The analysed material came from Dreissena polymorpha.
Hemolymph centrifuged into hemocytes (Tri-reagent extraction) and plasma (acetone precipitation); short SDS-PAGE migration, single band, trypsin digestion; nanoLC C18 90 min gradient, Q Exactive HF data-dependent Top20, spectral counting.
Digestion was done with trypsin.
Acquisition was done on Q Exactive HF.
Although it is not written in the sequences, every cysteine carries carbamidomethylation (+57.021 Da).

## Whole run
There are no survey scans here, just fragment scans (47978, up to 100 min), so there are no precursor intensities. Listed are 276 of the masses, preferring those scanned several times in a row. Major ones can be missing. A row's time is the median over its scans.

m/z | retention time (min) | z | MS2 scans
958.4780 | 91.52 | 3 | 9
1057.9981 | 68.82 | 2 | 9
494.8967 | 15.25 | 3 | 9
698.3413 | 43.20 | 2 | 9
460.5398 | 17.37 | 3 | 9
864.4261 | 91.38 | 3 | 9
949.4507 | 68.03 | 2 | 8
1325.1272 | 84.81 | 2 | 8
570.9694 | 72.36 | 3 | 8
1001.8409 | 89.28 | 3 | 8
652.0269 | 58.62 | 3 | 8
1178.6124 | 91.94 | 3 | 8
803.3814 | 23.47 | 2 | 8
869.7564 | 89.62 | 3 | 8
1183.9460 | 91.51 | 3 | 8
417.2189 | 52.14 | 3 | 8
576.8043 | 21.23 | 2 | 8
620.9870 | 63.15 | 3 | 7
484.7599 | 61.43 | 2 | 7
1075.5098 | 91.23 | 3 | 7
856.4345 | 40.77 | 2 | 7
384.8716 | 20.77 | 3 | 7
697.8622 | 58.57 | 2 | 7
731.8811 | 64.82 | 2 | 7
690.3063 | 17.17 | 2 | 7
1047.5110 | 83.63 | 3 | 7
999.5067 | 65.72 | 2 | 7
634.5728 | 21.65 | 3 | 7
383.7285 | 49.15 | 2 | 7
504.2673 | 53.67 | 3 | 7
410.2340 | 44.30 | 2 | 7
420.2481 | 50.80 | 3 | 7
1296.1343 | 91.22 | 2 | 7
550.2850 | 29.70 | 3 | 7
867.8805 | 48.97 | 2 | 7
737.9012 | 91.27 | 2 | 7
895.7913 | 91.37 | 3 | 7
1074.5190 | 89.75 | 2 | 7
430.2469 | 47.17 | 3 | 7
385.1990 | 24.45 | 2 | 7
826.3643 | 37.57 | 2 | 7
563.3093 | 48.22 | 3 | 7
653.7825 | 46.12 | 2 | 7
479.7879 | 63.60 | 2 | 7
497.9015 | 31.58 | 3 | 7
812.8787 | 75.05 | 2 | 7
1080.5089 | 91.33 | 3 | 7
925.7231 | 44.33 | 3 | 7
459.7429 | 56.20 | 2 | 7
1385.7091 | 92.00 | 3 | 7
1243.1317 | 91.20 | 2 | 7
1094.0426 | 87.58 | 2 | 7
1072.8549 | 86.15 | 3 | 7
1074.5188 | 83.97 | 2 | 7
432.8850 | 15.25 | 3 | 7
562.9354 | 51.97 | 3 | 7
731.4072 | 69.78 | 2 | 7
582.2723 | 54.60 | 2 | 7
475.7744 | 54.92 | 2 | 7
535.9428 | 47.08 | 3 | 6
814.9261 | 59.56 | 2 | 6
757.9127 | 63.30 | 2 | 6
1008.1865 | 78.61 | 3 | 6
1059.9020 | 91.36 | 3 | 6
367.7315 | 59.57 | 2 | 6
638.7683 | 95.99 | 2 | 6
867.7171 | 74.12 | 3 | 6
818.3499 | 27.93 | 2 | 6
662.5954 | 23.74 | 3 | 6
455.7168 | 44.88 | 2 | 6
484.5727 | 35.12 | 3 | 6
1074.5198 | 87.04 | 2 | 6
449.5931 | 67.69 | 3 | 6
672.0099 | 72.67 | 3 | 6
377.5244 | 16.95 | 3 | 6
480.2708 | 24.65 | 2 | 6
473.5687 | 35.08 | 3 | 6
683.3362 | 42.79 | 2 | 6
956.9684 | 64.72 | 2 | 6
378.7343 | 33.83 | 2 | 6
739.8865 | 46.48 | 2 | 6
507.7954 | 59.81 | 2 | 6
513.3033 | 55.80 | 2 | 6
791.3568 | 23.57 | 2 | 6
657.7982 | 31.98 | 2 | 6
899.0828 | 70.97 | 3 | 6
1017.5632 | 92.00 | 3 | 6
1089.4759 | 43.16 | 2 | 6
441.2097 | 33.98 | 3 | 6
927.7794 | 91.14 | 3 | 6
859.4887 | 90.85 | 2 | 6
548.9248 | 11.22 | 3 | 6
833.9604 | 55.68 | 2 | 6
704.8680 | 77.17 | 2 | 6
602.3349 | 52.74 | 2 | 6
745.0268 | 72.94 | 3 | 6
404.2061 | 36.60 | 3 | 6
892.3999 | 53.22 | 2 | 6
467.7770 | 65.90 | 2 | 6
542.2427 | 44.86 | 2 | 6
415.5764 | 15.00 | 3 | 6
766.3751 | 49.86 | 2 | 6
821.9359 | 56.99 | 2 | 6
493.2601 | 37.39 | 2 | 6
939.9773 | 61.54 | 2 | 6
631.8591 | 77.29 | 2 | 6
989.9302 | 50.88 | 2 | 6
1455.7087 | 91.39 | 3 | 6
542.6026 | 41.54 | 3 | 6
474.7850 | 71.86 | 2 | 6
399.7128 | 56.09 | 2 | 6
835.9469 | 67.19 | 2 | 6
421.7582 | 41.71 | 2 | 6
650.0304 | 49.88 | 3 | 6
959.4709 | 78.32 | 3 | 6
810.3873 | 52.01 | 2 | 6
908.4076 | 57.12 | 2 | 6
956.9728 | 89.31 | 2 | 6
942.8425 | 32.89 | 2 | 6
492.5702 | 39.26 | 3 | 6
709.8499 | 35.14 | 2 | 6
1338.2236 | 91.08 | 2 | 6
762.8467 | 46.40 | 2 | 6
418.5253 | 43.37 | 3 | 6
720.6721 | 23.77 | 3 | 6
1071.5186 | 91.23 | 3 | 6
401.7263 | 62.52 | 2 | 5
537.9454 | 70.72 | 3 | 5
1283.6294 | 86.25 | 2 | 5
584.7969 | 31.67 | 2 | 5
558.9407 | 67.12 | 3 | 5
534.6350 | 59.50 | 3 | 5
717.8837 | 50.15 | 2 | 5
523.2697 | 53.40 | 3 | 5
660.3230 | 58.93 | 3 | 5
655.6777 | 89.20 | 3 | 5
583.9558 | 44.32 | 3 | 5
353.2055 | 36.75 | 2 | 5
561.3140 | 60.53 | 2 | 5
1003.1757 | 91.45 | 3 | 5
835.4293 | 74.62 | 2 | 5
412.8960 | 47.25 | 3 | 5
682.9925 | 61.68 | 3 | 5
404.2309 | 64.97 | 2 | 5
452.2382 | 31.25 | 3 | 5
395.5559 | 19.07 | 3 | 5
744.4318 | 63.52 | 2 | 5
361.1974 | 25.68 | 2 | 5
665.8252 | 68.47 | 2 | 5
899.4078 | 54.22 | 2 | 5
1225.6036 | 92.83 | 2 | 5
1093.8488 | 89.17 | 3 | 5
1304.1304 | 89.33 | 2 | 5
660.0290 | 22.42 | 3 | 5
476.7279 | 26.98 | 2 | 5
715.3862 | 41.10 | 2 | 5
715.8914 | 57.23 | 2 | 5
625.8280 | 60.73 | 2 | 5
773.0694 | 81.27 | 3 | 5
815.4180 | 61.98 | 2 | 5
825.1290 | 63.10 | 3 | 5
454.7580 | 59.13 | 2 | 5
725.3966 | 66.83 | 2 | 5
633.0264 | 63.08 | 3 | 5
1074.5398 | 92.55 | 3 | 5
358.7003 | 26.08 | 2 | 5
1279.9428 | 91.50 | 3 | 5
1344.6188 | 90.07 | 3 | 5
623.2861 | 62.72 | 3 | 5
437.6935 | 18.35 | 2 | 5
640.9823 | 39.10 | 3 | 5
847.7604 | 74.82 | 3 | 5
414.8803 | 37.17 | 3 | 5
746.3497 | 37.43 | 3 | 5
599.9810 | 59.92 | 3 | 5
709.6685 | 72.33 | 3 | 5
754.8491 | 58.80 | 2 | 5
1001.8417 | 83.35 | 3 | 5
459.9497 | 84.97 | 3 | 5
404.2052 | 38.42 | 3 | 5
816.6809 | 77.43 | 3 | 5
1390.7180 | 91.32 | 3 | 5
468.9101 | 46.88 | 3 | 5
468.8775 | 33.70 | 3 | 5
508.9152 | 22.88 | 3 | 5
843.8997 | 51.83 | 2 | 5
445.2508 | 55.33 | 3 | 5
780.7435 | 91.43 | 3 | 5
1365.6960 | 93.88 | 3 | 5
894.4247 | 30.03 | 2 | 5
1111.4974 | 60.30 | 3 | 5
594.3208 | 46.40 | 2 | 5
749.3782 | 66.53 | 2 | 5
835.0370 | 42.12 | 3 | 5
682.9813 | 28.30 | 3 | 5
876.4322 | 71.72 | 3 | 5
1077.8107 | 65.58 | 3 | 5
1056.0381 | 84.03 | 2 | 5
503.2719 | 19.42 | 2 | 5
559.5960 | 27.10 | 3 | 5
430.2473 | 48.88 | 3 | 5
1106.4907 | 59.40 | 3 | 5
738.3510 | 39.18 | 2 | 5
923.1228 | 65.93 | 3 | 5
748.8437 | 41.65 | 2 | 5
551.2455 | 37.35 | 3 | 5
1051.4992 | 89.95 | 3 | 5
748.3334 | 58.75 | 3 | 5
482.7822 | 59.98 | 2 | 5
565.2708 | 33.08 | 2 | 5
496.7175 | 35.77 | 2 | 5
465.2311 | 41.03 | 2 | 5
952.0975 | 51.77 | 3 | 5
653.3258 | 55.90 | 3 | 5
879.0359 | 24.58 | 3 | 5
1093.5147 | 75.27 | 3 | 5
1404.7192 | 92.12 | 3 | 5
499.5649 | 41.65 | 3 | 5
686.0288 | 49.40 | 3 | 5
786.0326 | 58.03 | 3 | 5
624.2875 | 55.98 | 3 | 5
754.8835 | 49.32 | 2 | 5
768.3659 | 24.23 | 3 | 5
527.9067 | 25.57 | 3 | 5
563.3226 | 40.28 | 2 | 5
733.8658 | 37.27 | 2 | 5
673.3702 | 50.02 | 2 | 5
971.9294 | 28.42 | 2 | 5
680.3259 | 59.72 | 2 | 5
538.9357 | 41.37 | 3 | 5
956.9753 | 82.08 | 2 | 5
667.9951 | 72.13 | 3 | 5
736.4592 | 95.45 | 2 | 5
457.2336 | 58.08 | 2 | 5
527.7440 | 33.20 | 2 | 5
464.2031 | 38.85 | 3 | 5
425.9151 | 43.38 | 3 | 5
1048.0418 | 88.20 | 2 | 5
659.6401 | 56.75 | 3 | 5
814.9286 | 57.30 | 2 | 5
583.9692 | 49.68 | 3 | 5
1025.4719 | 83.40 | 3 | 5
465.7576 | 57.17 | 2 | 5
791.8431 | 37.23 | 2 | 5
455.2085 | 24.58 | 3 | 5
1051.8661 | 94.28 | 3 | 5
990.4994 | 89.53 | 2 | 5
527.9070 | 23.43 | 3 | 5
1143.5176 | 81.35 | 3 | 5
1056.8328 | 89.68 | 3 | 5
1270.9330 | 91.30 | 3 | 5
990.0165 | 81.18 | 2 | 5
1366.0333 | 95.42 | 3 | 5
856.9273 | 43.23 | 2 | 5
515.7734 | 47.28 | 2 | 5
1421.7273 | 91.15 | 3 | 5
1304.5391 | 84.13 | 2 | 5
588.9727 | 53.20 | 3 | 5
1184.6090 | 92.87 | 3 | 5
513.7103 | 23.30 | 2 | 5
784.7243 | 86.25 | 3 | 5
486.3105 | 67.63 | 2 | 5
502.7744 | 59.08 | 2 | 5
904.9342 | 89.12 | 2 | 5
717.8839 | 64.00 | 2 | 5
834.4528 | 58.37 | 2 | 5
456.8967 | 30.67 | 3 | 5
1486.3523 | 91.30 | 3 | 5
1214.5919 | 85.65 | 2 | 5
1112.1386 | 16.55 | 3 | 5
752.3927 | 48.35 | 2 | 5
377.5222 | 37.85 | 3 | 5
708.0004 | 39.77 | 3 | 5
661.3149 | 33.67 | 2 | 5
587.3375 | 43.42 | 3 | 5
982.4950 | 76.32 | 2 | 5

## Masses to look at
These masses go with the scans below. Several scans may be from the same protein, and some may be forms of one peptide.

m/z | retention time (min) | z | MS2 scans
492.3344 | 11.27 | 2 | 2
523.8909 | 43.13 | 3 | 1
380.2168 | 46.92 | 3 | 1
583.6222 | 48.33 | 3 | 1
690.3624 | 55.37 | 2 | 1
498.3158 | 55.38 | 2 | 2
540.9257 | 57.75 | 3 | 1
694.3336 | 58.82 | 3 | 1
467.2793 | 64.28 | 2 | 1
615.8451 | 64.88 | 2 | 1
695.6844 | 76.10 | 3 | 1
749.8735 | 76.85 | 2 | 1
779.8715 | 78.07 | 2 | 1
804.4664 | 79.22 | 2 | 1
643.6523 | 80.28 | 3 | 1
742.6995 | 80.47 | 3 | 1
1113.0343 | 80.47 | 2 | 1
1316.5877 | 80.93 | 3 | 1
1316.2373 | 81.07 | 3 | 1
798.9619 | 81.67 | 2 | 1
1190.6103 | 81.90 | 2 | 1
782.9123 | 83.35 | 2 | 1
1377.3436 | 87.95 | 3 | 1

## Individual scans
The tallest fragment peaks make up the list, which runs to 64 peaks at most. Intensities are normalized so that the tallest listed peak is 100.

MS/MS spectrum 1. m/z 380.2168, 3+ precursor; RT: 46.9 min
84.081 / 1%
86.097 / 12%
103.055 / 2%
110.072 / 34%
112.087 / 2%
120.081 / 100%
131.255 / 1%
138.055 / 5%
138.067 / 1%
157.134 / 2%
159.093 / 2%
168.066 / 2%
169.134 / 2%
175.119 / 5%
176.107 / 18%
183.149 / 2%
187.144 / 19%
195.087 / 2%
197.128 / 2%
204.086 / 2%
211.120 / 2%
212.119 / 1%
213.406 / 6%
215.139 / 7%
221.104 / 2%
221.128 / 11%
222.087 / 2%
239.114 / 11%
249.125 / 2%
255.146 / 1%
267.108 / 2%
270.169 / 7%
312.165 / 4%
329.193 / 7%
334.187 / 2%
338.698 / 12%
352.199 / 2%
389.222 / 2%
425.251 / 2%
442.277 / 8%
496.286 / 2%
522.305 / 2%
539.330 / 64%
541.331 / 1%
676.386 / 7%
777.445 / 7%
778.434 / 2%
Identified fragments:
- L/I immonium, 86.097
- H immonium, 110.072
- R-17 immonium, 112.087
- F immonium, 120.081
- y(1), 175.119
- internal TL-28, 187.144
- internal TL-18, 197.128
- internal TH-28, 211.120
- internal TL, 215.139
- internal TH-18, 221.104
- a(2), 221.128
- internal TH, 239.114
- b(2), 249.125
- y(2)-17, 255.146
- y(5)^2, 270.169
- y(3)-17, 312.165
- y(3), 329.193
- internal LTH-18, 334.187
- y(6)^2, 338.698
- internal LTH, 352.199
- y(7)^2, 389.222
- y(4)-17, 425.251
- y(4), 442.277
- y(9)^2, 496.286
- y(5)-17, 522.305
- y(5), 539.330
- y(6), 676.386
Likeliest peptide: FTLTHPLGPR, 0.99

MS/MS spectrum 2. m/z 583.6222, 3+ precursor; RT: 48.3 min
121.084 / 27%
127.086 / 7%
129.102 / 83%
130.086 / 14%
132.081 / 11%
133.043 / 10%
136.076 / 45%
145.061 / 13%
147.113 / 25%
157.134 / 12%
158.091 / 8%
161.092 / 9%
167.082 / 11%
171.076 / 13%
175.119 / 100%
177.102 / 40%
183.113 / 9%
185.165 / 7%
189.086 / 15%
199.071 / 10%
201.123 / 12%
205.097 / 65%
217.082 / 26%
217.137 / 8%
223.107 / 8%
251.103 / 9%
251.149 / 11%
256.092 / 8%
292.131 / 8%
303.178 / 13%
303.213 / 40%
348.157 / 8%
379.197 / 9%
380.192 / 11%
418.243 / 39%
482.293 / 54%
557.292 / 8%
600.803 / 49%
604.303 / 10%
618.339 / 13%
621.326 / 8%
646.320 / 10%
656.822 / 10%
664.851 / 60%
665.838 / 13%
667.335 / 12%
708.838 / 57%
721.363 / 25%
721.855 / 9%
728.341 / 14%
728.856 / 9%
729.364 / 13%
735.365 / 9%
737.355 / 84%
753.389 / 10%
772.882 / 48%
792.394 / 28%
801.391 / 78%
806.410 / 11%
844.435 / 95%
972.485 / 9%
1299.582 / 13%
Identified fragments:
- y(1)-18, 129.102
- y(1)-17, 130.086
- Y immonium, 136.076
- y(1), 147.113
- a(2), 177.102
- b(2), 205.097
- b(3), 292.131
- y(2), 303.213
- y(3), 418.243
- y(7)^2, 482.293
- y(9)^2, 621.326
- y(10)^2, 664.851
- y(11)^2, 729.364
- y(12)^2, 772.882
- y(13)-18^2, 792.394
- y(13)^2, 801.391
Likeliest peptide: FGSESYDIYRLDRK, 0.90

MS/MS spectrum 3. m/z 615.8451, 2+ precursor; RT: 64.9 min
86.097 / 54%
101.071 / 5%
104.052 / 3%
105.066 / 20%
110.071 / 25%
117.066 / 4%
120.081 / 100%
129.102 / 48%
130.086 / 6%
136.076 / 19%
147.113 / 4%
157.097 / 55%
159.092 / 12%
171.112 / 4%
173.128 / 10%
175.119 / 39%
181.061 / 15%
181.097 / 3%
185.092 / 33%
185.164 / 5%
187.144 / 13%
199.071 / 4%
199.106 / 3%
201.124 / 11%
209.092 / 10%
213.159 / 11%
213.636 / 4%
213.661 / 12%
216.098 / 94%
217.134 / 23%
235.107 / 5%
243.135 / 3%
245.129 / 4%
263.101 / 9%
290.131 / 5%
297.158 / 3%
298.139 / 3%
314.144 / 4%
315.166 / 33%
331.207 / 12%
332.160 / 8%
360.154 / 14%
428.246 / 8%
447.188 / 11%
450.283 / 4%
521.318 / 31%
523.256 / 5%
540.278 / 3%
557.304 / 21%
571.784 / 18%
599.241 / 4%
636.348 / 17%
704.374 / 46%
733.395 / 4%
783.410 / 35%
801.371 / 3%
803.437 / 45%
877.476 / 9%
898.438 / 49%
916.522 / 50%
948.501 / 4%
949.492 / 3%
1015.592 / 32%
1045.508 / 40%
Identified fragments:
- L/I immonium, 86.097
- Q immonium, 101.071
- F immonium, 120.081
- internal GV-28, 129.102
- internal GV, 157.097
- y(1), 175.119
- internal VL-28, 185.164
- b(2)-17, 199.071
- internal VL, 213.159
- b(2), 216.098
- internal FP-28, 217.134
- internal FP, 245.129
- b(3)-18, 297.158
- b(3)-17, 298.139
- b(3), 315.166
- y(3), 331.207
- b(4), 428.246
- y(5)-17, 540.278
- y(5), 557.304
- y(6), 704.374
- y(7), 803.437
- y(8), 916.522
- y(9), 1015.592
Likeliest peptide: SQVLVFPEGVR, 0.99
Likely interfering peptide: SPFDFDAFKR, 2+, precursor 615.30. Ions: b(2) 185.092, b(3) 332.160, b(4) 447.188, y(3) 450.283, y(4) 521.318, y(5) 636.348, y(6) 783.410, y(7) 898.438, y(8) 1045.508

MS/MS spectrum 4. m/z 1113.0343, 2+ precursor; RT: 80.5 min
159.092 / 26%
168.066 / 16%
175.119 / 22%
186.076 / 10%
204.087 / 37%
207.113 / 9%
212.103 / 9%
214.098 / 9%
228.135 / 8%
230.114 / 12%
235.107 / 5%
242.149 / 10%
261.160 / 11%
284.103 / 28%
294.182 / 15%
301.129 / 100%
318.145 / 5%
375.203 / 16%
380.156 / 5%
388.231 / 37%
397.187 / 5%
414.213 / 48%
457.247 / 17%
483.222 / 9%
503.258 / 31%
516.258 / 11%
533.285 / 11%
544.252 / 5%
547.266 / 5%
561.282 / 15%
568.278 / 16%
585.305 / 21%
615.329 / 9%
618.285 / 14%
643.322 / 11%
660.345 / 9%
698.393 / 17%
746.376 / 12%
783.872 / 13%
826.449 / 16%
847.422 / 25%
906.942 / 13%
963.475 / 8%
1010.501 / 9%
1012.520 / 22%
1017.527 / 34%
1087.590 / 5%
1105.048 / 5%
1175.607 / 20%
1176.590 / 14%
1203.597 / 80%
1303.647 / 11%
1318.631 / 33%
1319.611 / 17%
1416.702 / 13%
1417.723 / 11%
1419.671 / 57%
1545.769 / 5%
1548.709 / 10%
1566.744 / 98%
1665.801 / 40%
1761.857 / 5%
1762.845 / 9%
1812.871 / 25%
Identified fragments:
- W immonium, 159.092
- a(2), 207.113
- b(2), 235.107
- y(2), 294.182
- b(3)-18, 318.145
- y(3), 457.247
- y(4)-17, 568.278
- y(4), 585.305
- y(5), 698.393
- y(6), 826.449
- y(7), 1012.520
- y(8), 1175.607
- y(9), 1303.647
- y(11), 1545.769
- y(13), 1761.857
- y(13) 13C, 1762.845
Likeliest peptide: FSTQSEELQYWQIQYFK, 0.99

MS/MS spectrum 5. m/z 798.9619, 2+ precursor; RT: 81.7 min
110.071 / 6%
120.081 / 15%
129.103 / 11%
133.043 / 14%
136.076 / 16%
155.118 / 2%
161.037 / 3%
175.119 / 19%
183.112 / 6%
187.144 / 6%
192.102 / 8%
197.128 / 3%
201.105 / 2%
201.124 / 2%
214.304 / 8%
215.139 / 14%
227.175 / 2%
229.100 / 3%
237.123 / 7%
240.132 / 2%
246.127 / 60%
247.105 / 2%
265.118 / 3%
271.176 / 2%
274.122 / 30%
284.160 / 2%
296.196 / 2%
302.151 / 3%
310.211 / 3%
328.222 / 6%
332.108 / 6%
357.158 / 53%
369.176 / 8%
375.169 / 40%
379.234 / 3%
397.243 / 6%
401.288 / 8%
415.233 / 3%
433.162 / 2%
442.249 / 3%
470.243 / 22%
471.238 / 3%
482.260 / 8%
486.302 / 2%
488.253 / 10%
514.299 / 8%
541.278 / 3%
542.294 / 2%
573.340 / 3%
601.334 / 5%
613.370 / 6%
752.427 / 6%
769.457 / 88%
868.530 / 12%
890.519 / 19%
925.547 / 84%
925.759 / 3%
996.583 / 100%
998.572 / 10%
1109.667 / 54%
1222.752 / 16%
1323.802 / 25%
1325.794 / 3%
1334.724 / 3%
Identified fragments:
- a(1), 133.043
- y(1), 175.119
- internal IT-28, 187.144
- internal VP, 197.128
- internal IT, 215.139
- internal LL, 227.175
- internal PAA, 240.132
- a(2), 246.127
- y(2)-17, 271.176
- b(2), 274.122
- internal ITL-18, 310.211
- internal ITL, 328.222
- b(3)-18, 357.158
- internal PAAE, 369.176
- b(3), 375.169
- y(3), 401.288
- b(4)-18, 470.243
- internal PAAEI, 482.260
- b(4), 488.253
- a(5), 573.340
- b(5), 601.334
- y(7)-17, 752.427
- y(7), 769.457
- y(8), 868.530
- y(9), 925.547
- y(10), 996.583
- y(11), 1109.667
- y(12), 1222.752
- y(13), 1323.802
Likeliest peptide: CITLLAGVPAAEIIR, 0.99

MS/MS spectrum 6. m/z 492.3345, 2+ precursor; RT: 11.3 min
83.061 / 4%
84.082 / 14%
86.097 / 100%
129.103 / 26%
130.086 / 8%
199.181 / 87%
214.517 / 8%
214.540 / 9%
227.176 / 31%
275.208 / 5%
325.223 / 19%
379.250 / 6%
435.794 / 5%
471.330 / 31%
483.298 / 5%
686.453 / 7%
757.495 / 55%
Identified fragments:
- K-17 immonium, 84.082
- L/I immonium, 86.097
- y(1)-18, 129.103
- y(1)-17, 130.086
- a(2), 199.181
- b(2), 227.176
- y(2), 275.208
- internal KPV, 325.223
- y(7)^2, 379.250
- y(8)^2, 435.794
- y(4), 471.330
- y(6), 686.453
- y(7), 757.495
Likeliest peptide: LIASKPVKK, 0.90

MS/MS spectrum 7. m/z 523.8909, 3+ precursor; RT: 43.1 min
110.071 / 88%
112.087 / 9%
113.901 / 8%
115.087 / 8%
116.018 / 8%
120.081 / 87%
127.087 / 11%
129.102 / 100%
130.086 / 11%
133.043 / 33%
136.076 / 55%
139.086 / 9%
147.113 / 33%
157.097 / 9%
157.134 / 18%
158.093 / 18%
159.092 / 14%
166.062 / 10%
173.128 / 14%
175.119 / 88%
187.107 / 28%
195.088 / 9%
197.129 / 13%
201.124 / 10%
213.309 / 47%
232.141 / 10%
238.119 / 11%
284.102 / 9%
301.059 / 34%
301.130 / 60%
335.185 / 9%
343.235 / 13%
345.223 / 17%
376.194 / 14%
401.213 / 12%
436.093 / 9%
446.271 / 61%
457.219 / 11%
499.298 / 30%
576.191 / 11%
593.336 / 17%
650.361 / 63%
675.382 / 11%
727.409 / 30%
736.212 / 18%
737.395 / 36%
Identified fragments:
- H immonium, 110.071
- R-17 immonium, 112.087
- F immonium, 120.081
- C(cam) immonium, 133.043
- Y immonium, 136.076
- y(1)-17, 158.093
- y(1), 175.119
- y(2), 232.141
- b(2), 301.130
- y(3), 345.223
- internal CDC, 436.093
- y(4), 446.271
- b(4), 576.191
- y(5), 593.336
- y(6), 650.361
- b(5), 736.212
- y(7), 737.395
Likeliest peptide: YHCDCPSGFTLGR, 0.99

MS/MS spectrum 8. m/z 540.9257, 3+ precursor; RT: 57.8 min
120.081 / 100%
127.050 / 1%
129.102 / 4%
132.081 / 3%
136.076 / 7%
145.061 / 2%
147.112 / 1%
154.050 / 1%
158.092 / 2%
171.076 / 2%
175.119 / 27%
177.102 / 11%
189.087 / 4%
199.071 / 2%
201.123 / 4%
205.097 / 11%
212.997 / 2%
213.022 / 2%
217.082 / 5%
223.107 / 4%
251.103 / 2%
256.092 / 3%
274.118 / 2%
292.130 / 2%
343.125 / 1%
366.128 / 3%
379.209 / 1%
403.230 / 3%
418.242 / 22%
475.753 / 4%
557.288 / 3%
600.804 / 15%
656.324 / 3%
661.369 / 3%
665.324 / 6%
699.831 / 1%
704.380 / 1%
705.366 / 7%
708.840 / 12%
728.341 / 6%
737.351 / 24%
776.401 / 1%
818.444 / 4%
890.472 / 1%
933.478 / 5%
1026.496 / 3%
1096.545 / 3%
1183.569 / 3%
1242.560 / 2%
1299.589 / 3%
Compared with scan 2, this peptide measures about 128.09 Da lighter. Shared peaks include that scan's b(2) and b(3). Moved by the same mass, divided by the ion's charge: that scan's y(2) to 175.119 (y(1) here), y(7)^2 to 418.242 (y(6)^2 here), y(9)^2 to 557.288 (y(8)^2 here), y(10)^2 to 600.804 (y(9)^2 here), y(11)^2 to 665.324 (y(10)^2 here).
Identified fragments:
- F immonium, 120.081
- internal GS-18, 127.050
- Y immonium, 136.076
- internal GS, 145.061
- y(1)-17, 158.092
- y(1), 175.119
- a(2), 177.102
- internal SE-28, 189.087
- internal SE-18, 199.071
- b(2), 205.097
- internal SE, 217.082
- internal SY-28, 223.107
- internal SY, 251.103
- b(3)-18, 274.118
- b(3), 292.130
- internal SYD, 366.128
- y(3), 403.230
- y(6)^2, 418.242
- y(7)^2, 475.753
- y(8)^2, 557.288
- y(9)^2, 600.804
- y(10)-18^2, 656.324
- y(10)^2, 665.324
- y(11)-18^2, 699.831
- y(5)-18, 704.380
- y(5)-17, 705.366
- y(11)^2, 708.840
- y(12)-18^2, 728.341
- y(12)^2, 737.351
- y(6)-17, 818.444
- y(7)-17, 933.478
- y(8)-17, 1096.545
- y(9)-17, 1183.569
Likeliest peptide: FGSESYDIYRLDR, 0.99

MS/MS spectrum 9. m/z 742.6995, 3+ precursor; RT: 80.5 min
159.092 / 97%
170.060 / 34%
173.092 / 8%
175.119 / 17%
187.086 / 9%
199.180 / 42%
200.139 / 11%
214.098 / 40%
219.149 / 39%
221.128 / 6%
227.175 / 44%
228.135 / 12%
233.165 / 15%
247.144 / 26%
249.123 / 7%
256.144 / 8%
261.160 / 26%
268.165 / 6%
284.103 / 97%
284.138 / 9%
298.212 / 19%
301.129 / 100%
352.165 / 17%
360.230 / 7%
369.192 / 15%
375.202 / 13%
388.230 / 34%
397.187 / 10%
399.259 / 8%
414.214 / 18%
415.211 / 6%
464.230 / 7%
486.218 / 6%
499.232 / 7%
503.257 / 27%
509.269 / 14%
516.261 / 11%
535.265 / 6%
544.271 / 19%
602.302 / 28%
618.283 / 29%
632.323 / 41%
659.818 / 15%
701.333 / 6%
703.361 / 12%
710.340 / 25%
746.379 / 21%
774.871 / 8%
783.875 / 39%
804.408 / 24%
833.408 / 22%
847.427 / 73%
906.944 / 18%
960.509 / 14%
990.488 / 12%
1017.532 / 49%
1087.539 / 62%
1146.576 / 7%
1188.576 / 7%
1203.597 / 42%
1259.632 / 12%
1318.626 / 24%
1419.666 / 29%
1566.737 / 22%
Identified fragments:
- W immonium, 159.092
- y(1), 175.119
- internal NI-28, 200.139
- internal FV-28, 219.149
- internal FT-28, 221.128
- internal NI, 228.135
- internal IF-28, 233.165
- internal FV, 247.144
- internal FT, 249.123
- internal IF, 261.160
- b(2)-17, 284.103
- b(2), 301.129
- internal IFV, 360.230
- internal NIF, 375.202
- y(3), 388.230
- b(3)-17, 397.187
- b(3), 414.214
- y(7)-18^2, 415.211
- y(4), 503.257
- y(9)^2, 509.269
- y(11)^2, 602.302
- y(5), 618.283
- y(12)^2, 659.818
- y(13)-18^2, 701.333
- y(13)^2, 710.340
- y(6), 746.379
- y(14)-18^2, 774.871
- y(14)^2, 783.875
- y(15)^2, 833.408
- y(7), 847.427
- y(16)^2, 906.944
- y(8), 960.509
- y(9), 1017.532
- y(10), 1146.576
- y(11), 1203.597
- y(12), 1318.626
- y(13), 1419.666
- y(14), 1566.737
Likeliest peptide: WNIFVFTDGEGITKDDNVR, 0.99
Likely interfering peptide: ILATPWTAPAWMK, 2+, precursor 743.40. Ions: b(2) 227.175, b(3) 298.212, b(4) 399.259, y(3) 464.230, y(5) 632.323, y(6) 703.361, y(7) 804.408, y(8) 990.488, y(9) 1087.539, y(11) 1259.632

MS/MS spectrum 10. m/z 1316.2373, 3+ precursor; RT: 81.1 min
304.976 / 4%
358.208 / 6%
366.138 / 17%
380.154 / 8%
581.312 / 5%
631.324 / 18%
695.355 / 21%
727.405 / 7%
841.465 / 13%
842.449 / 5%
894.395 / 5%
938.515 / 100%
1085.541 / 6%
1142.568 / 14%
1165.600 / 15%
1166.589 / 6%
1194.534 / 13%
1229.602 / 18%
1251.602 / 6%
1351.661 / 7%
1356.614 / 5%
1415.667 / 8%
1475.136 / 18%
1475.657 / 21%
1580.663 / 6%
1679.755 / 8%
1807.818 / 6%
Identified fragments:
- y(3), 358.208
- internal PPICI, 581.312
- y(5), 631.324
- internal PPICIN, 695.355
- y(7), 841.465
- y(8), 938.515
- y(9), 1085.541
- y(10), 1142.568
- y(11)-64, 1165.600
- b(10), 1194.534
- y(11), 1229.602
- y(12), 1415.667
- b(14), 1580.663
- b(15), 1679.755
- b(16), 1807.818
Likeliest peptide: FTCDTGYVLHGAEEVQCFGN(+0.98)NMWSGM(+15.99)PPICINPK, 0.40; alternatively FTCDTGYVLHGAEEVQCFGNN(+0.98)MWSGM(+15.99)PPICINPK, 0.35; alternatively FTCDTGYVLHGAEEVQ(+0.98)CFGNNMWSGM(+15.99)PPICINPK, 0.05; alternatively FTCDTGYVLHGAEEVQCFGNNMWSGM(+15.99)PPICINPK isolated at M+1, 0.05

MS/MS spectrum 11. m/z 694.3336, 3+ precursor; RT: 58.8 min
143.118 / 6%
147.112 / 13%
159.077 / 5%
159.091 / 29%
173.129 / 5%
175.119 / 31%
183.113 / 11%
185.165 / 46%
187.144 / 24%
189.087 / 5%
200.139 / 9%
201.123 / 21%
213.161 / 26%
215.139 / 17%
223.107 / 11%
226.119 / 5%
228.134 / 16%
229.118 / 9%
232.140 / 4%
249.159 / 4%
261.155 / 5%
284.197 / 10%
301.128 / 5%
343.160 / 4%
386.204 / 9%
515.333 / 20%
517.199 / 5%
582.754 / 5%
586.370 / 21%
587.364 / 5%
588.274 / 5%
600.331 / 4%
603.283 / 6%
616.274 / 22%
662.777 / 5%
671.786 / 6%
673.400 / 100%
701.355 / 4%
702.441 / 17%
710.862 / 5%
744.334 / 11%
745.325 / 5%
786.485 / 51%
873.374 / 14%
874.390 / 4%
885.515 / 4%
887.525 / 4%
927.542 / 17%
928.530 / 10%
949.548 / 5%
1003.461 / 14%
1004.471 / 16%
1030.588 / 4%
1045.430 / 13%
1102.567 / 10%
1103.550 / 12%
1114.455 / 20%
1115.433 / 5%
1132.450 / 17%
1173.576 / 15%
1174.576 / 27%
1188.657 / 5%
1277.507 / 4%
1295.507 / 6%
Identified fragments:
- internal SA, 159.077
- internal LS-28, 173.129
- y(1), 175.119
- internal LS-18, 183.113
- a(2), 189.087
- internal VQ-28, 200.139
- internal LS, 201.123
- internal VQ, 228.134
- internal YH, 301.128
- internal LSAN, 386.204
- y(4), 515.333
- b(4), 517.199
- y(5), 586.370
- a(5), 588.274
- b(5), 616.274
- y(6), 673.400
- b(6), 744.334
- y(7), 786.485
- b(7), 873.374
- y(8), 949.548
- b(9), 1045.430
- b(10)-18, 1114.455
- b(10)-17, 1115.433
- b(10), 1132.450
- b(11)-18, 1277.507
- b(11), 1295.507
Likeliest peptide: SEYHVQEGDSYLSANIIR, 0.99

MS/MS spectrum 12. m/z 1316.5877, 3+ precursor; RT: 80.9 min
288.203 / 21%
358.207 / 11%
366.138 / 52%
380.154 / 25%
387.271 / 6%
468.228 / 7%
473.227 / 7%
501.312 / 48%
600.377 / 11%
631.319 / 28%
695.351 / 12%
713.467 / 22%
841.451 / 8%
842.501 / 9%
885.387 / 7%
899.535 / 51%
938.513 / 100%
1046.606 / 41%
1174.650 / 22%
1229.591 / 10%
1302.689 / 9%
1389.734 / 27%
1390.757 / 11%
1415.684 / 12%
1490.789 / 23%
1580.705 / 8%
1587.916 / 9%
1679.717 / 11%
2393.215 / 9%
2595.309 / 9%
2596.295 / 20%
Identified fragments:
- y(3), 358.207
- internal PPIC, 468.228
- y(5), 631.319
- internal PPICIN, 695.351
- y(7), 841.451
- y(8), 938.513
- y(11), 1229.591
- y(12), 1415.684
- b(15), 1679.717
Likeliest peptide: FTCDTGYVLHGAEEVQCFGNNMWSGM(+15.99)PPICINPK isolated at M+2, 0.55; alternatively something unlisted, 0.45

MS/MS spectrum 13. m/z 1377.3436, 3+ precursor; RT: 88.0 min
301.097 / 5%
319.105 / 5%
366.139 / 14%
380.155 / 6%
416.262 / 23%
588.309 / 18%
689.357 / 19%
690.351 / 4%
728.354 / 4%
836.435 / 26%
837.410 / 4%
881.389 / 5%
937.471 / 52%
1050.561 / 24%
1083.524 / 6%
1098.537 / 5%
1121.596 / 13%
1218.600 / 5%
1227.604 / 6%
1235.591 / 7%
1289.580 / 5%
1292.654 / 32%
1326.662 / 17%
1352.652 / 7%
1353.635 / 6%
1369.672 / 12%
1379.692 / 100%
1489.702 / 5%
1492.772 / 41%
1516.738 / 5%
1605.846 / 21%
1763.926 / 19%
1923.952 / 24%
Identified fragments:
- y(3), 416.262
- y(5), 588.309
- b(9), 1098.537
- y(23)-18^2, 1218.600
- b(10), 1227.604
- b(11), 1326.662
Likeliest peptide: DKPKTDNWLEVYNAETSNICGTLISGNALTFSGDQLR isolated at M+2, 0.60; alternatively something unlisted, 0.40

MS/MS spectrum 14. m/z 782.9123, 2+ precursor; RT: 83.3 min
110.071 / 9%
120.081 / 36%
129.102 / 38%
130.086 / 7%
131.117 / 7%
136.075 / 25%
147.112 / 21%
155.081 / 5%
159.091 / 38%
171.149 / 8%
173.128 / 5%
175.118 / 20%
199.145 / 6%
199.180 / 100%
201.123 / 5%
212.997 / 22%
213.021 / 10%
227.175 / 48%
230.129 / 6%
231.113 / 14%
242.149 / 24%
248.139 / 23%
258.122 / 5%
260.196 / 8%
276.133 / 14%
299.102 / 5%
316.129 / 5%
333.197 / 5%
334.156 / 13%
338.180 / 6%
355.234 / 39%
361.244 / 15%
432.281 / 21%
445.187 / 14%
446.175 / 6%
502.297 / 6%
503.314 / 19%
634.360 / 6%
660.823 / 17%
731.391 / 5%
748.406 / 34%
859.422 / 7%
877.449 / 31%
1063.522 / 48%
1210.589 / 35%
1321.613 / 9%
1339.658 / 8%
Identified fragments:
- F immonium, 120.081
- y(1)-18, 129.102
- y(1)-17, 130.086
- y(1), 147.112
- W immonium, 159.091
- a(2), 199.180
- b(2), 227.175
- internal IQ, 242.149
- internal QF-28, 248.139
- y(2), 260.196
- internal QF, 276.133
- internal WE, 316.129
- internal FW, 334.156
- b(3), 355.234
- y(3), 361.244
- y(4), 432.281
- b(4), 502.297
- y(5), 503.314
- y(6), 634.360
- y(11)-18^2, 660.823
- y(7), 748.406
- y(8), 877.449
- y(9), 1063.522
- y(10), 1210.589
- y(11)-17, 1321.613
Likeliest peptide: IIQFWENMAATLK, 0.99

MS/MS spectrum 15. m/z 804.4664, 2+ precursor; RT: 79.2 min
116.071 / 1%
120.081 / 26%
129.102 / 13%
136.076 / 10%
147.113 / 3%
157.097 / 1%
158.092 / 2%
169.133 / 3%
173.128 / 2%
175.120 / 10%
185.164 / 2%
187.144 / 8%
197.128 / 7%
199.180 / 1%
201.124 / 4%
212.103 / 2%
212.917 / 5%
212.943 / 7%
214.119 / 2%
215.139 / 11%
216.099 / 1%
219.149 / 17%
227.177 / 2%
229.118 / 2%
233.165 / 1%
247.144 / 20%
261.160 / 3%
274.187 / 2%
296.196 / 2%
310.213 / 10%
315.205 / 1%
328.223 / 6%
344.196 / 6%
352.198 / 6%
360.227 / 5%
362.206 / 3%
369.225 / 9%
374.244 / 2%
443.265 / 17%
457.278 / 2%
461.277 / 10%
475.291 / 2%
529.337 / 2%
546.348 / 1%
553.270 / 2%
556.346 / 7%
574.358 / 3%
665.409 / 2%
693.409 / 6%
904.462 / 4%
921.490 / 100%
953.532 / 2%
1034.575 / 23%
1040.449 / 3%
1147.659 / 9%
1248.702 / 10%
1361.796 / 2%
Identified fragments:
- F immonium, 120.081
- y(1)-17, 158.092
- internal PV-28, 169.133
- y(1), 175.120
- internal IT-28, 187.144
- internal PV, 197.128
- internal LL-28, 199.180
- internal VN, 214.119
- internal IT, 215.139
- a(2), 219.149
- internal LL, 227.177
- b(2), 247.144
- internal LPV, 310.213
- internal ITL, 328.223
- y(3)-17, 352.198
- b(3), 360.227
- y(3), 369.225
- b(4)-18, 443.265
- b(4), 461.277
- internal PVNNQ, 553.270
- b(5)-18, 556.346
- b(5), 574.358
- y(8)-17, 904.462
- y(8), 921.490
- y(9), 1034.575
- y(10), 1147.659
- y(11), 1248.702
- y(12), 1361.796
Likeliest peptide: FVITLLPVNNQPPR, 0.99

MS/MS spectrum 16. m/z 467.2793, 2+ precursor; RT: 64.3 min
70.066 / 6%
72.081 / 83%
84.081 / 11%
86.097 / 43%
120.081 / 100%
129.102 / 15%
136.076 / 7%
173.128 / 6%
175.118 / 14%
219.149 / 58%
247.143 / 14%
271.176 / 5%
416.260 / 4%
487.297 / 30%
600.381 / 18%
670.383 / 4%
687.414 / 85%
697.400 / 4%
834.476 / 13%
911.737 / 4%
Identified fragments:
- V immonium, 72.081
- L/I immonium, 86.097
- F immonium, 120.081
- y(1), 175.118
- a(2), 219.149
- b(2), 247.143
- y(2)-17, 271.176
- y(3), 416.260
- y(4), 487.297
- y(5), 600.381
- y(6)-17, 670.383
- y(6), 687.414
- y(7), 834.476
Likeliest peptide: VFSLAQLR, 0.99

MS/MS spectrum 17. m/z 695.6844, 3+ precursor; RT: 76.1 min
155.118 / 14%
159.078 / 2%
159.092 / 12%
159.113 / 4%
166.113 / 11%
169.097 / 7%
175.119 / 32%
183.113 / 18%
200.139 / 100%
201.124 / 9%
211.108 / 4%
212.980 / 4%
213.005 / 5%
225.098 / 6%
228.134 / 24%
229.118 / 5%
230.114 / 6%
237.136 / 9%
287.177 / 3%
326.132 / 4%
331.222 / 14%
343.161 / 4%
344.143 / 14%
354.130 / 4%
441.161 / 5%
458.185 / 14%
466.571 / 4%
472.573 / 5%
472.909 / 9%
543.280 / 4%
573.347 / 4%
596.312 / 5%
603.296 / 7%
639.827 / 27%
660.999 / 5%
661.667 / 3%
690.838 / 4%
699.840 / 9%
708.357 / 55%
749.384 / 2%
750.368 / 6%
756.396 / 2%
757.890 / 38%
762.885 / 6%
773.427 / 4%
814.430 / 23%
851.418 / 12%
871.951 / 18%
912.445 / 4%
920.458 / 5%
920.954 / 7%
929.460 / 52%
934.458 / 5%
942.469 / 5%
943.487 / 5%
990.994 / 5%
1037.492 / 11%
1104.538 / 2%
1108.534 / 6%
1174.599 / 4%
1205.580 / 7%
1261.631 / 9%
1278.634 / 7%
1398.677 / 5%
Identified fragments:
- y(2)^2, 166.113
- y(1), 175.119
- a(2), 200.139
- internal ID-28, 201.124
- b(2)-17, 211.108
- internal HS, 225.098
- b(2), 228.134
- internal ID, 229.118
- internal VH, 237.136
- y(4)^2, 287.177
- b(3)-17, 326.132
- y(2), 331.222
- b(3), 343.161
- internal IDD, 344.143
- b(4)-17, 441.161
- b(4), 458.185
- y(4), 573.347
- y(10)^2, 596.312
- y(11)^2, 639.827
- y(12)-17^2, 699.840
- y(12)^2, 708.357
- y(13)-17^2, 749.384
- y(6)-17, 756.396
- y(13)^2, 757.890
- y(6), 773.427
- y(14)^2, 814.430
- y(15)^2, 871.951
- y(16)-18^2, 920.458
- y(16)-17^2, 920.954
- y(16)^2, 929.460
- y(10)-17, 1174.599
- y(11)-17, 1261.631
- y(12)-17, 1398.677
Likeliest peptide: NIDDIVHSMTSVAEIERR, 0.99

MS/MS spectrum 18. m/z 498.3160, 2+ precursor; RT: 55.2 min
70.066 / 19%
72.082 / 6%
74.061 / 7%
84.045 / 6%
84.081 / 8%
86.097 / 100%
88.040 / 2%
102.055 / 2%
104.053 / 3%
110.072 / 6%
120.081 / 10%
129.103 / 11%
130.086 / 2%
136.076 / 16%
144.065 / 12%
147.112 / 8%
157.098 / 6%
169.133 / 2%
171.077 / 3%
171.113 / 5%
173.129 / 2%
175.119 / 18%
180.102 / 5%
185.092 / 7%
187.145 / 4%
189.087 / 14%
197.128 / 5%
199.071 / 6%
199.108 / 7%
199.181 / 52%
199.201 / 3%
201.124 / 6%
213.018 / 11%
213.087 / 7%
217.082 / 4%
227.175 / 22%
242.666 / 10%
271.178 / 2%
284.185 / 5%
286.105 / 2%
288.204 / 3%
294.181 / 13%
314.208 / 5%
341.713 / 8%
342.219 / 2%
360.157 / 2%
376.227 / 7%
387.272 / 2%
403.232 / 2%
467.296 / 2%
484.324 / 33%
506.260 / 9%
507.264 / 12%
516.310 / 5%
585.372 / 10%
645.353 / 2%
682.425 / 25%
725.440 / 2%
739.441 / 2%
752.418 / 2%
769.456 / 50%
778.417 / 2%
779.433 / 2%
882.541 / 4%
Identified fragments:
- P immonium, 70.066
- V immonium, 72.082
- T immonium, 74.061
- L/I immonium, 86.097
- internal SP-28, 157.098
- internal PV-28, 169.133
- internal PT-28, 171.113
- internal LS-28, 173.129
- y(1), 175.119
- internal SP, 185.092
- internal PV, 197.128
- internal PT, 199.108
- a(2), 199.181
- internal LS, 201.124
- b(2), 227.175
- y(4)^2, 242.666
- y(2)-17, 271.178
- y(5)-18^2, 284.185
- y(2), 288.204
- b(3), 314.208
- y(6)^2, 341.713
- y(7)-18^2, 376.227
- y(3), 387.272
- y(4)-17, 467.296
- y(4), 484.324
- y(5), 585.372
- y(6), 682.425
- y(7), 769.456
- y(8), 882.541
Likeliest peptide: LLSPTPVLR, 0.99

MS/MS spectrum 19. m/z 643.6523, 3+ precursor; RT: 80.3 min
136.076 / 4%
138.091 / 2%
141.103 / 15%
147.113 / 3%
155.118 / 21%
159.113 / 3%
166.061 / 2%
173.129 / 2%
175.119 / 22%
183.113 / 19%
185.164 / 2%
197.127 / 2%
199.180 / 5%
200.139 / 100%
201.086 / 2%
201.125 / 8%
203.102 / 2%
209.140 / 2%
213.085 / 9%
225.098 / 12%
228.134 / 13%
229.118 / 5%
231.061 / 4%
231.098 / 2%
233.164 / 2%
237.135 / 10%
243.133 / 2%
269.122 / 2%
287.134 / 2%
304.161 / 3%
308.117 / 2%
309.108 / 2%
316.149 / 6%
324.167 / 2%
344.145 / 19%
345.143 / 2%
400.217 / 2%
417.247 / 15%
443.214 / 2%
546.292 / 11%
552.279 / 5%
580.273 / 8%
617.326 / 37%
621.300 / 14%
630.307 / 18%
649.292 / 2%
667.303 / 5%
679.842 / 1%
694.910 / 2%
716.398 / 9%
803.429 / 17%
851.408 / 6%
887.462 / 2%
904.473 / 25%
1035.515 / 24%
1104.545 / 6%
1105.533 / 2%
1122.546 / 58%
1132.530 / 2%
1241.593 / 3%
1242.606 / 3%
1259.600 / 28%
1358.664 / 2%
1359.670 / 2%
Against scan 17, the neutral mass is about 156.10 Da lighter. Shared peaks include scan 17's b(2) and y(1). Shifted by that mass, divided by the ion's charge: scan 17's y(4) to 417.247 (y(3) here), y(6) to 617.326 (y(5) here), y(12)^2 to 630.307 (y(11)^2 here), y(13)^2 to 679.842 (y(12)^2 here), y(16)^2 to 851.408 (y(15)^2 here).
Identified fragments:
- y(1), 175.119
- a(2), 200.139
- internal AE, 201.086
- internal ID-28, 201.125
- internal VH-28, 209.140
- internal HS, 225.098
- b(2), 228.134
- internal ID, 229.118
- internal DD, 231.061
- internal VH, 237.135
- internal EI, 243.133
- y(2)-17, 287.134
- y(2), 304.161
- internal VHS, 324.167
- internal IDD, 344.145
- y(3)-17, 400.217
- y(3), 417.247
- internal DDIV, 443.214
- y(4), 546.292
- y(5), 617.326
- y(11)-18^2, 621.300
- y(11)^2, 630.307
- y(12)^2, 679.842
- y(6), 716.398
- y(7), 803.429
- y(15)^2, 851.408
- y(8), 904.473
- y(9), 1035.515
- y(10)-18, 1104.545
- y(10)-17, 1105.533
- y(10), 1122.546
- y(11)-18, 1241.593
- y(11)-18 13C, 1242.606
- y(11), 1259.600
- y(12), 1358.664
- y(12) 13C, 1359.670
Likeliest peptide: NIDDIVHSMTSVAEIER, 0.99

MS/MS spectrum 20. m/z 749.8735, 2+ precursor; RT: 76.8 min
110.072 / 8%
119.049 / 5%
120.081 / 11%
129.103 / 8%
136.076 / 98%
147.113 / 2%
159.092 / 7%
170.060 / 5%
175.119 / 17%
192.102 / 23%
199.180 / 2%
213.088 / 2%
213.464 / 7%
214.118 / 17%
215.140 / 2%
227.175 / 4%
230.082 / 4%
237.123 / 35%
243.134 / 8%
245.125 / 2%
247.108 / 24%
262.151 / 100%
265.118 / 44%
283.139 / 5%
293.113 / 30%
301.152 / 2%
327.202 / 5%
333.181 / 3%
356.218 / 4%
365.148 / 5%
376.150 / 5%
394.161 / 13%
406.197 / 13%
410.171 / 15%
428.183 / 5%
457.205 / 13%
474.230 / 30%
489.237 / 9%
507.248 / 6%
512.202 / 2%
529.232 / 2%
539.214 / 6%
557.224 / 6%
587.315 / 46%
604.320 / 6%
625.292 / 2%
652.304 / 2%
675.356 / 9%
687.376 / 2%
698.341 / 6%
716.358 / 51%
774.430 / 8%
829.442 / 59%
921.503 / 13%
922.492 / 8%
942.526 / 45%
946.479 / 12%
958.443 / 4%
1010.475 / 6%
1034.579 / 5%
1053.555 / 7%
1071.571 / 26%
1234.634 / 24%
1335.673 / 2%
Identified fragments:
- Y immonium, 136.076
- y(1), 175.119
- internal LL-28, 199.180
- internal PD, 213.088
- internal EL-28, 215.140
- internal LL, 227.175
- a(2), 237.123
- internal EL, 243.134
- y(2)-17, 245.125
- b(2)-18, 247.108
- y(2), 262.151
- b(2), 265.118
- internal YE, 293.113
- internal ELL, 356.218
- internal TYE-18, 376.150
- internal TYE, 394.161
- internal YEL, 406.197
- b(3)-18, 410.171
- b(3), 428.183
- y(4)-17, 457.205
- y(4), 474.230
- internal TYEL, 507.248
- a(4), 529.232
- b(4)-18, 539.214
- b(4), 557.224
- y(5), 587.315
- b(5)-18, 652.304
- y(6)-18, 698.341
- y(6), 716.358
- y(7), 829.442
- y(8), 942.526
- y(9)-18, 1053.555
- y(9), 1071.571
- y(10), 1234.634
- y(11), 1335.673
Likeliest peptide: YTYELLELPDSR, 0.99

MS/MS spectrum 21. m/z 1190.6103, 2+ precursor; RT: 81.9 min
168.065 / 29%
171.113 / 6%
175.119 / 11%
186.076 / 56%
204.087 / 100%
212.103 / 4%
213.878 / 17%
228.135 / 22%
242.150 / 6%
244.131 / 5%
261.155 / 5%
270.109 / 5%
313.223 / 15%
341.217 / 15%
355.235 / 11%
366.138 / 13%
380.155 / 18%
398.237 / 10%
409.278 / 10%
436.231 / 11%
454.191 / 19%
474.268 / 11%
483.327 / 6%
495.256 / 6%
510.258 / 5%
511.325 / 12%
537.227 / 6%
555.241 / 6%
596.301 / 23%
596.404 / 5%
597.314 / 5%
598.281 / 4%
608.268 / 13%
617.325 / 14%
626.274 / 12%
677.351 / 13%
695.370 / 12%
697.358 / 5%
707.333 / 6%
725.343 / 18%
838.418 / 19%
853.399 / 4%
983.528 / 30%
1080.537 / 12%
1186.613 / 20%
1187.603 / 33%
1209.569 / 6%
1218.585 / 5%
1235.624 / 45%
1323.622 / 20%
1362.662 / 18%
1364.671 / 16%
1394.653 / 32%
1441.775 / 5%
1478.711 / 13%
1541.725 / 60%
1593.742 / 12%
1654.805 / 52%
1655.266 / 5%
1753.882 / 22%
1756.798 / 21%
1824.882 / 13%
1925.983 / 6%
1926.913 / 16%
Identified fragments:
- b(2), 171.113
- b(3), 228.135
- internal AGL, 242.150
- y(2)-17, 244.131
- y(2), 261.155
- a(4), 313.223
- b(4), 341.217
- internal AGLL, 355.235
- a(6), 483.327
- y(4), 495.256
- b(6), 511.325
- y(5), 596.301
- y(6), 695.370
- y(11)-17, 1218.585
- y(11), 1235.624
- y(12), 1364.671
- y(13), 1478.711
- y(14), 1593.742
- y(15), 1756.798
- y(17), 1926.913
Likeliest peptide: VAGLLGIYDNEPSNELVTSFNK, 0.99

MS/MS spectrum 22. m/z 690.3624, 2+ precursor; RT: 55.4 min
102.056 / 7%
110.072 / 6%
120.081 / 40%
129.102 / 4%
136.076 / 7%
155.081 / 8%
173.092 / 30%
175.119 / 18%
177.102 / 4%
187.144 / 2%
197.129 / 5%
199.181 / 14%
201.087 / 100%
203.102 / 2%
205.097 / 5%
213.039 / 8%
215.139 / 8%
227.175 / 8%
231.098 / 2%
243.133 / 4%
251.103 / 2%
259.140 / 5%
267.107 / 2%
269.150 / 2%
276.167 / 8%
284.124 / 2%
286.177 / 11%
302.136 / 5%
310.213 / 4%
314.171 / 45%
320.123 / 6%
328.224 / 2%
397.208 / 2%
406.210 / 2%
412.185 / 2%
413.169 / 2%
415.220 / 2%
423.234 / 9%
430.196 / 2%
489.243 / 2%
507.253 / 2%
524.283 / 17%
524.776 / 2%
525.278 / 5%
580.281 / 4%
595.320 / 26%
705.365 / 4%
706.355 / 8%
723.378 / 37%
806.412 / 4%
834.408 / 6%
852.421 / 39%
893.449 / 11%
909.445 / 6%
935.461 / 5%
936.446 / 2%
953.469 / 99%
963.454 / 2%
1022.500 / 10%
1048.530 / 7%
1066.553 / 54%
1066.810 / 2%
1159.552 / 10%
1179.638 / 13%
Identified fragments:
- E immonium, 102.056
- F immonium, 120.081
- a(2), 173.092
- y(1), 175.119
- internal LT-28, 187.144
- internal LT-18, 197.129
- internal IL-28, 199.181
- b(2), 201.087
- internal TE-28, 203.102
- internal LT, 215.139
- internal IL, 227.175
- internal TE, 231.098
- internal EI, 243.133
- y(2)-17, 259.140
- y(2), 276.167
- a(3), 286.177
- internal ILT-18, 310.213
- b(3), 314.171
- internal ILT, 328.224
- y(3)-17, 406.210
- y(3), 423.234
- internal TEQA, 430.196
- y(4)-17, 507.253
- y(4), 524.283
- y(9)-18^2, 524.776
- y(5), 595.320
- y(6)-18, 705.365
- y(6)-17, 706.355
- y(6), 723.378
- y(7)-18, 834.408
- y(7), 852.421
- y(8)-18, 935.461
- y(8)-17, 936.446
- y(8), 953.469
- y(9), 1066.553
- y(10), 1179.638
Likeliest peptide: AEILTEQATFTR, 0.75; alternatively something unlisted, 0.25

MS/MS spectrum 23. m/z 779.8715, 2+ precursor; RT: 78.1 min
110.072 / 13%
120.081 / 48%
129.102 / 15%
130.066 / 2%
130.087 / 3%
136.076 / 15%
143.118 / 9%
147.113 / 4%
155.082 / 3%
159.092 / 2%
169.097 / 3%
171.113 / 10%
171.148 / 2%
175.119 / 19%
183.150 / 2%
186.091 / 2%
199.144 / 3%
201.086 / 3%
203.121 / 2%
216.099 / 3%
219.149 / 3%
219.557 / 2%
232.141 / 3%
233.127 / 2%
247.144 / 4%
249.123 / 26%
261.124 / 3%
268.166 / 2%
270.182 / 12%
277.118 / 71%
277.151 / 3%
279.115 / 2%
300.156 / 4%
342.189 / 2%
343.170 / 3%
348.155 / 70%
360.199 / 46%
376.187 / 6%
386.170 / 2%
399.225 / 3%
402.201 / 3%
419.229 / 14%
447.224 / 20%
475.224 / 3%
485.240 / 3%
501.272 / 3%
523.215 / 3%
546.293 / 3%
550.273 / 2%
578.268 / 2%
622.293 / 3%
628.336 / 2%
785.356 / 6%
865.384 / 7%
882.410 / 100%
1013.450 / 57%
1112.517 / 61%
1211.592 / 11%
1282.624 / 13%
Identified fragments:
- F immonium, 120.081
- Y immonium, 136.076
- internal AV-28, 143.118
- internal AV, 171.113
- internal VV-28, 171.148
- y(1), 175.119
- internal VV, 199.144
- internal EA, 201.086
- y(2), 232.141
- internal PY-28, 233.127
- a(2), 249.123
- internal PY, 261.124
- internal AVV, 270.182
- b(2), 277.118
- internal EAV, 300.156
- y(3)-18, 342.189
- y(3)-17, 343.170
- b(3), 348.155
- y(3), 360.199
- internal EAVV, 399.225
- a(4), 419.229
- b(4), 447.224
- y(4), 475.224
- internal PYFD, 523.215
- b(5), 546.293
- y(5), 622.293
- y(6), 785.356
- y(7)-17, 865.384
- y(7), 882.410
- y(8), 1013.450
- y(9), 1112.517
- y(10), 1211.592
- y(11), 1282.624
Likeliest peptide: FEAVVMPYFDQGR, 0.99

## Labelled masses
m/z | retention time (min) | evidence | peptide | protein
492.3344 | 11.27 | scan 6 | LIASKPVKK | Uncharacterized protein (A0A9D4FD58)
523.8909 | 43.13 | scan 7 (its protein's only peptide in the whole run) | YHCDCPSGFTLGR | Uncharacterized protein (A0A9D4K5B7) (rests on one peptide)
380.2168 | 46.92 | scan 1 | FTLTHPLGPR | Calx-beta domain-containing protein (A0A9D4M330)
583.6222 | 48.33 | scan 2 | FGSESYDIYRLDRK | Uncharacterized protein (A0A9D4FD58)
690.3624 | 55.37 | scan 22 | AEILTEQATFTR (uncertain) | -
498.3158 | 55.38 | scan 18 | LLSPTPVLR | Calx-beta domain-containing protein (A0A9D4M330)
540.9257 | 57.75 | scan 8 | FGSESYDIYRLDR | Uncharacterized protein (A0A9D4FD58)
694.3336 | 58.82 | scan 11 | SEYHVQEGDSYLSANIIR | Calx-beta domain-containing protein (A0A9D4M330)
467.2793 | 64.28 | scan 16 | VFSLAQLR | Calx-beta domain-containing protein (A0A9D4M330)
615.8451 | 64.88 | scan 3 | SQVLVFPEGVR | Calx-beta domain-containing protein (A0A9D4M330)
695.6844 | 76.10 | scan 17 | NIDDIVHSMTSVAEIERR | Uncharacterized protein (A0A9D4FD58)
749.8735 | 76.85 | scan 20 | YTYELLELPDSR | VWFD domain-containing protein (A0A9D4HU52)
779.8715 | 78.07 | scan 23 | FEAVVMPYFDQGR | VWFD domain-containing protein (A0A9D4HU52)
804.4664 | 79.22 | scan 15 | FVITLLPVNNQPPR | Calx-beta domain-containing protein (A0A9D4M330)
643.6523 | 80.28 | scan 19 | NIDDIVHSMTSVAEIER | Uncharacterized protein (A0A9D4FD58)
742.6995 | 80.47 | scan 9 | WNIFVFTDGEGITKDDNVR | Uncharacterized protein (A0A9D4FD58)
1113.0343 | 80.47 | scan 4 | FSTQSEELQYWQIQYFK | Sushi, von Willebrand factor type A, EGF and pentraxin domain-containing protein 1 (A0A9D3Y9H7)
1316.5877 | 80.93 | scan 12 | FTCDTGYVLHGAEEVQCFGNNMWSGM(+15.99)PPICINPK isolated at M+2 (uncertain) | Uncharacterized protein (A0A9D4FD58), if the peptide is right
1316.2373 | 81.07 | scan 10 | FTCDTGYVLHGAEEVQCFGN(+0.98)NMWSGM(+15.99)PPICINPK (uncertain) | Uncharacterized protein (A0A9D4FD58)
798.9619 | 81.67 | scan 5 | CITLLAGVPAAEIIR | Chitin-binding type-2 domain-containing protein (A0A9D4MM16)
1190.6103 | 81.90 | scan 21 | VAGLLGIYDNEPSNELVTSFNK | VWFD domain-containing protein (A0A9D4HU52)
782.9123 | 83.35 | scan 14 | IIQFWENMAATLK | Uncharacterized protein (A0A9D4ID56)
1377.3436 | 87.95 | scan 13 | DKPKTDNWLEVYNAETSNICGTLISGNALTFSGDQLR isolated at M+2 (uncertain) | -

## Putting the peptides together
- Scans 1, 3, 11, 15, 16 and 18: 6 peptides of Calx-beta domain-containing protein (DPMN_033043, A0A9D4M330). These scans cover residues 225-232, 456-465, 528-550, 1618-1635 and 2035-2045 of its 2932 residues.
- Scans 2, 6, 8, 9, 10, 17 and 19: 7 peptides of Uncharacterized protein (DPMN_149689, A0A9D4FD58). These scans cover residues 50-101, 262-270 and 420-452 of its 532 residues. Scan 12 may belong here too.
- Scans 20, 21 and 23: 3 peptides of VWFD domain-containing protein (DPMN_057009, A0A9D4HU52). These scans cover residues 644-655, 2770-2782 and 3118-3139 of its 3158 residues.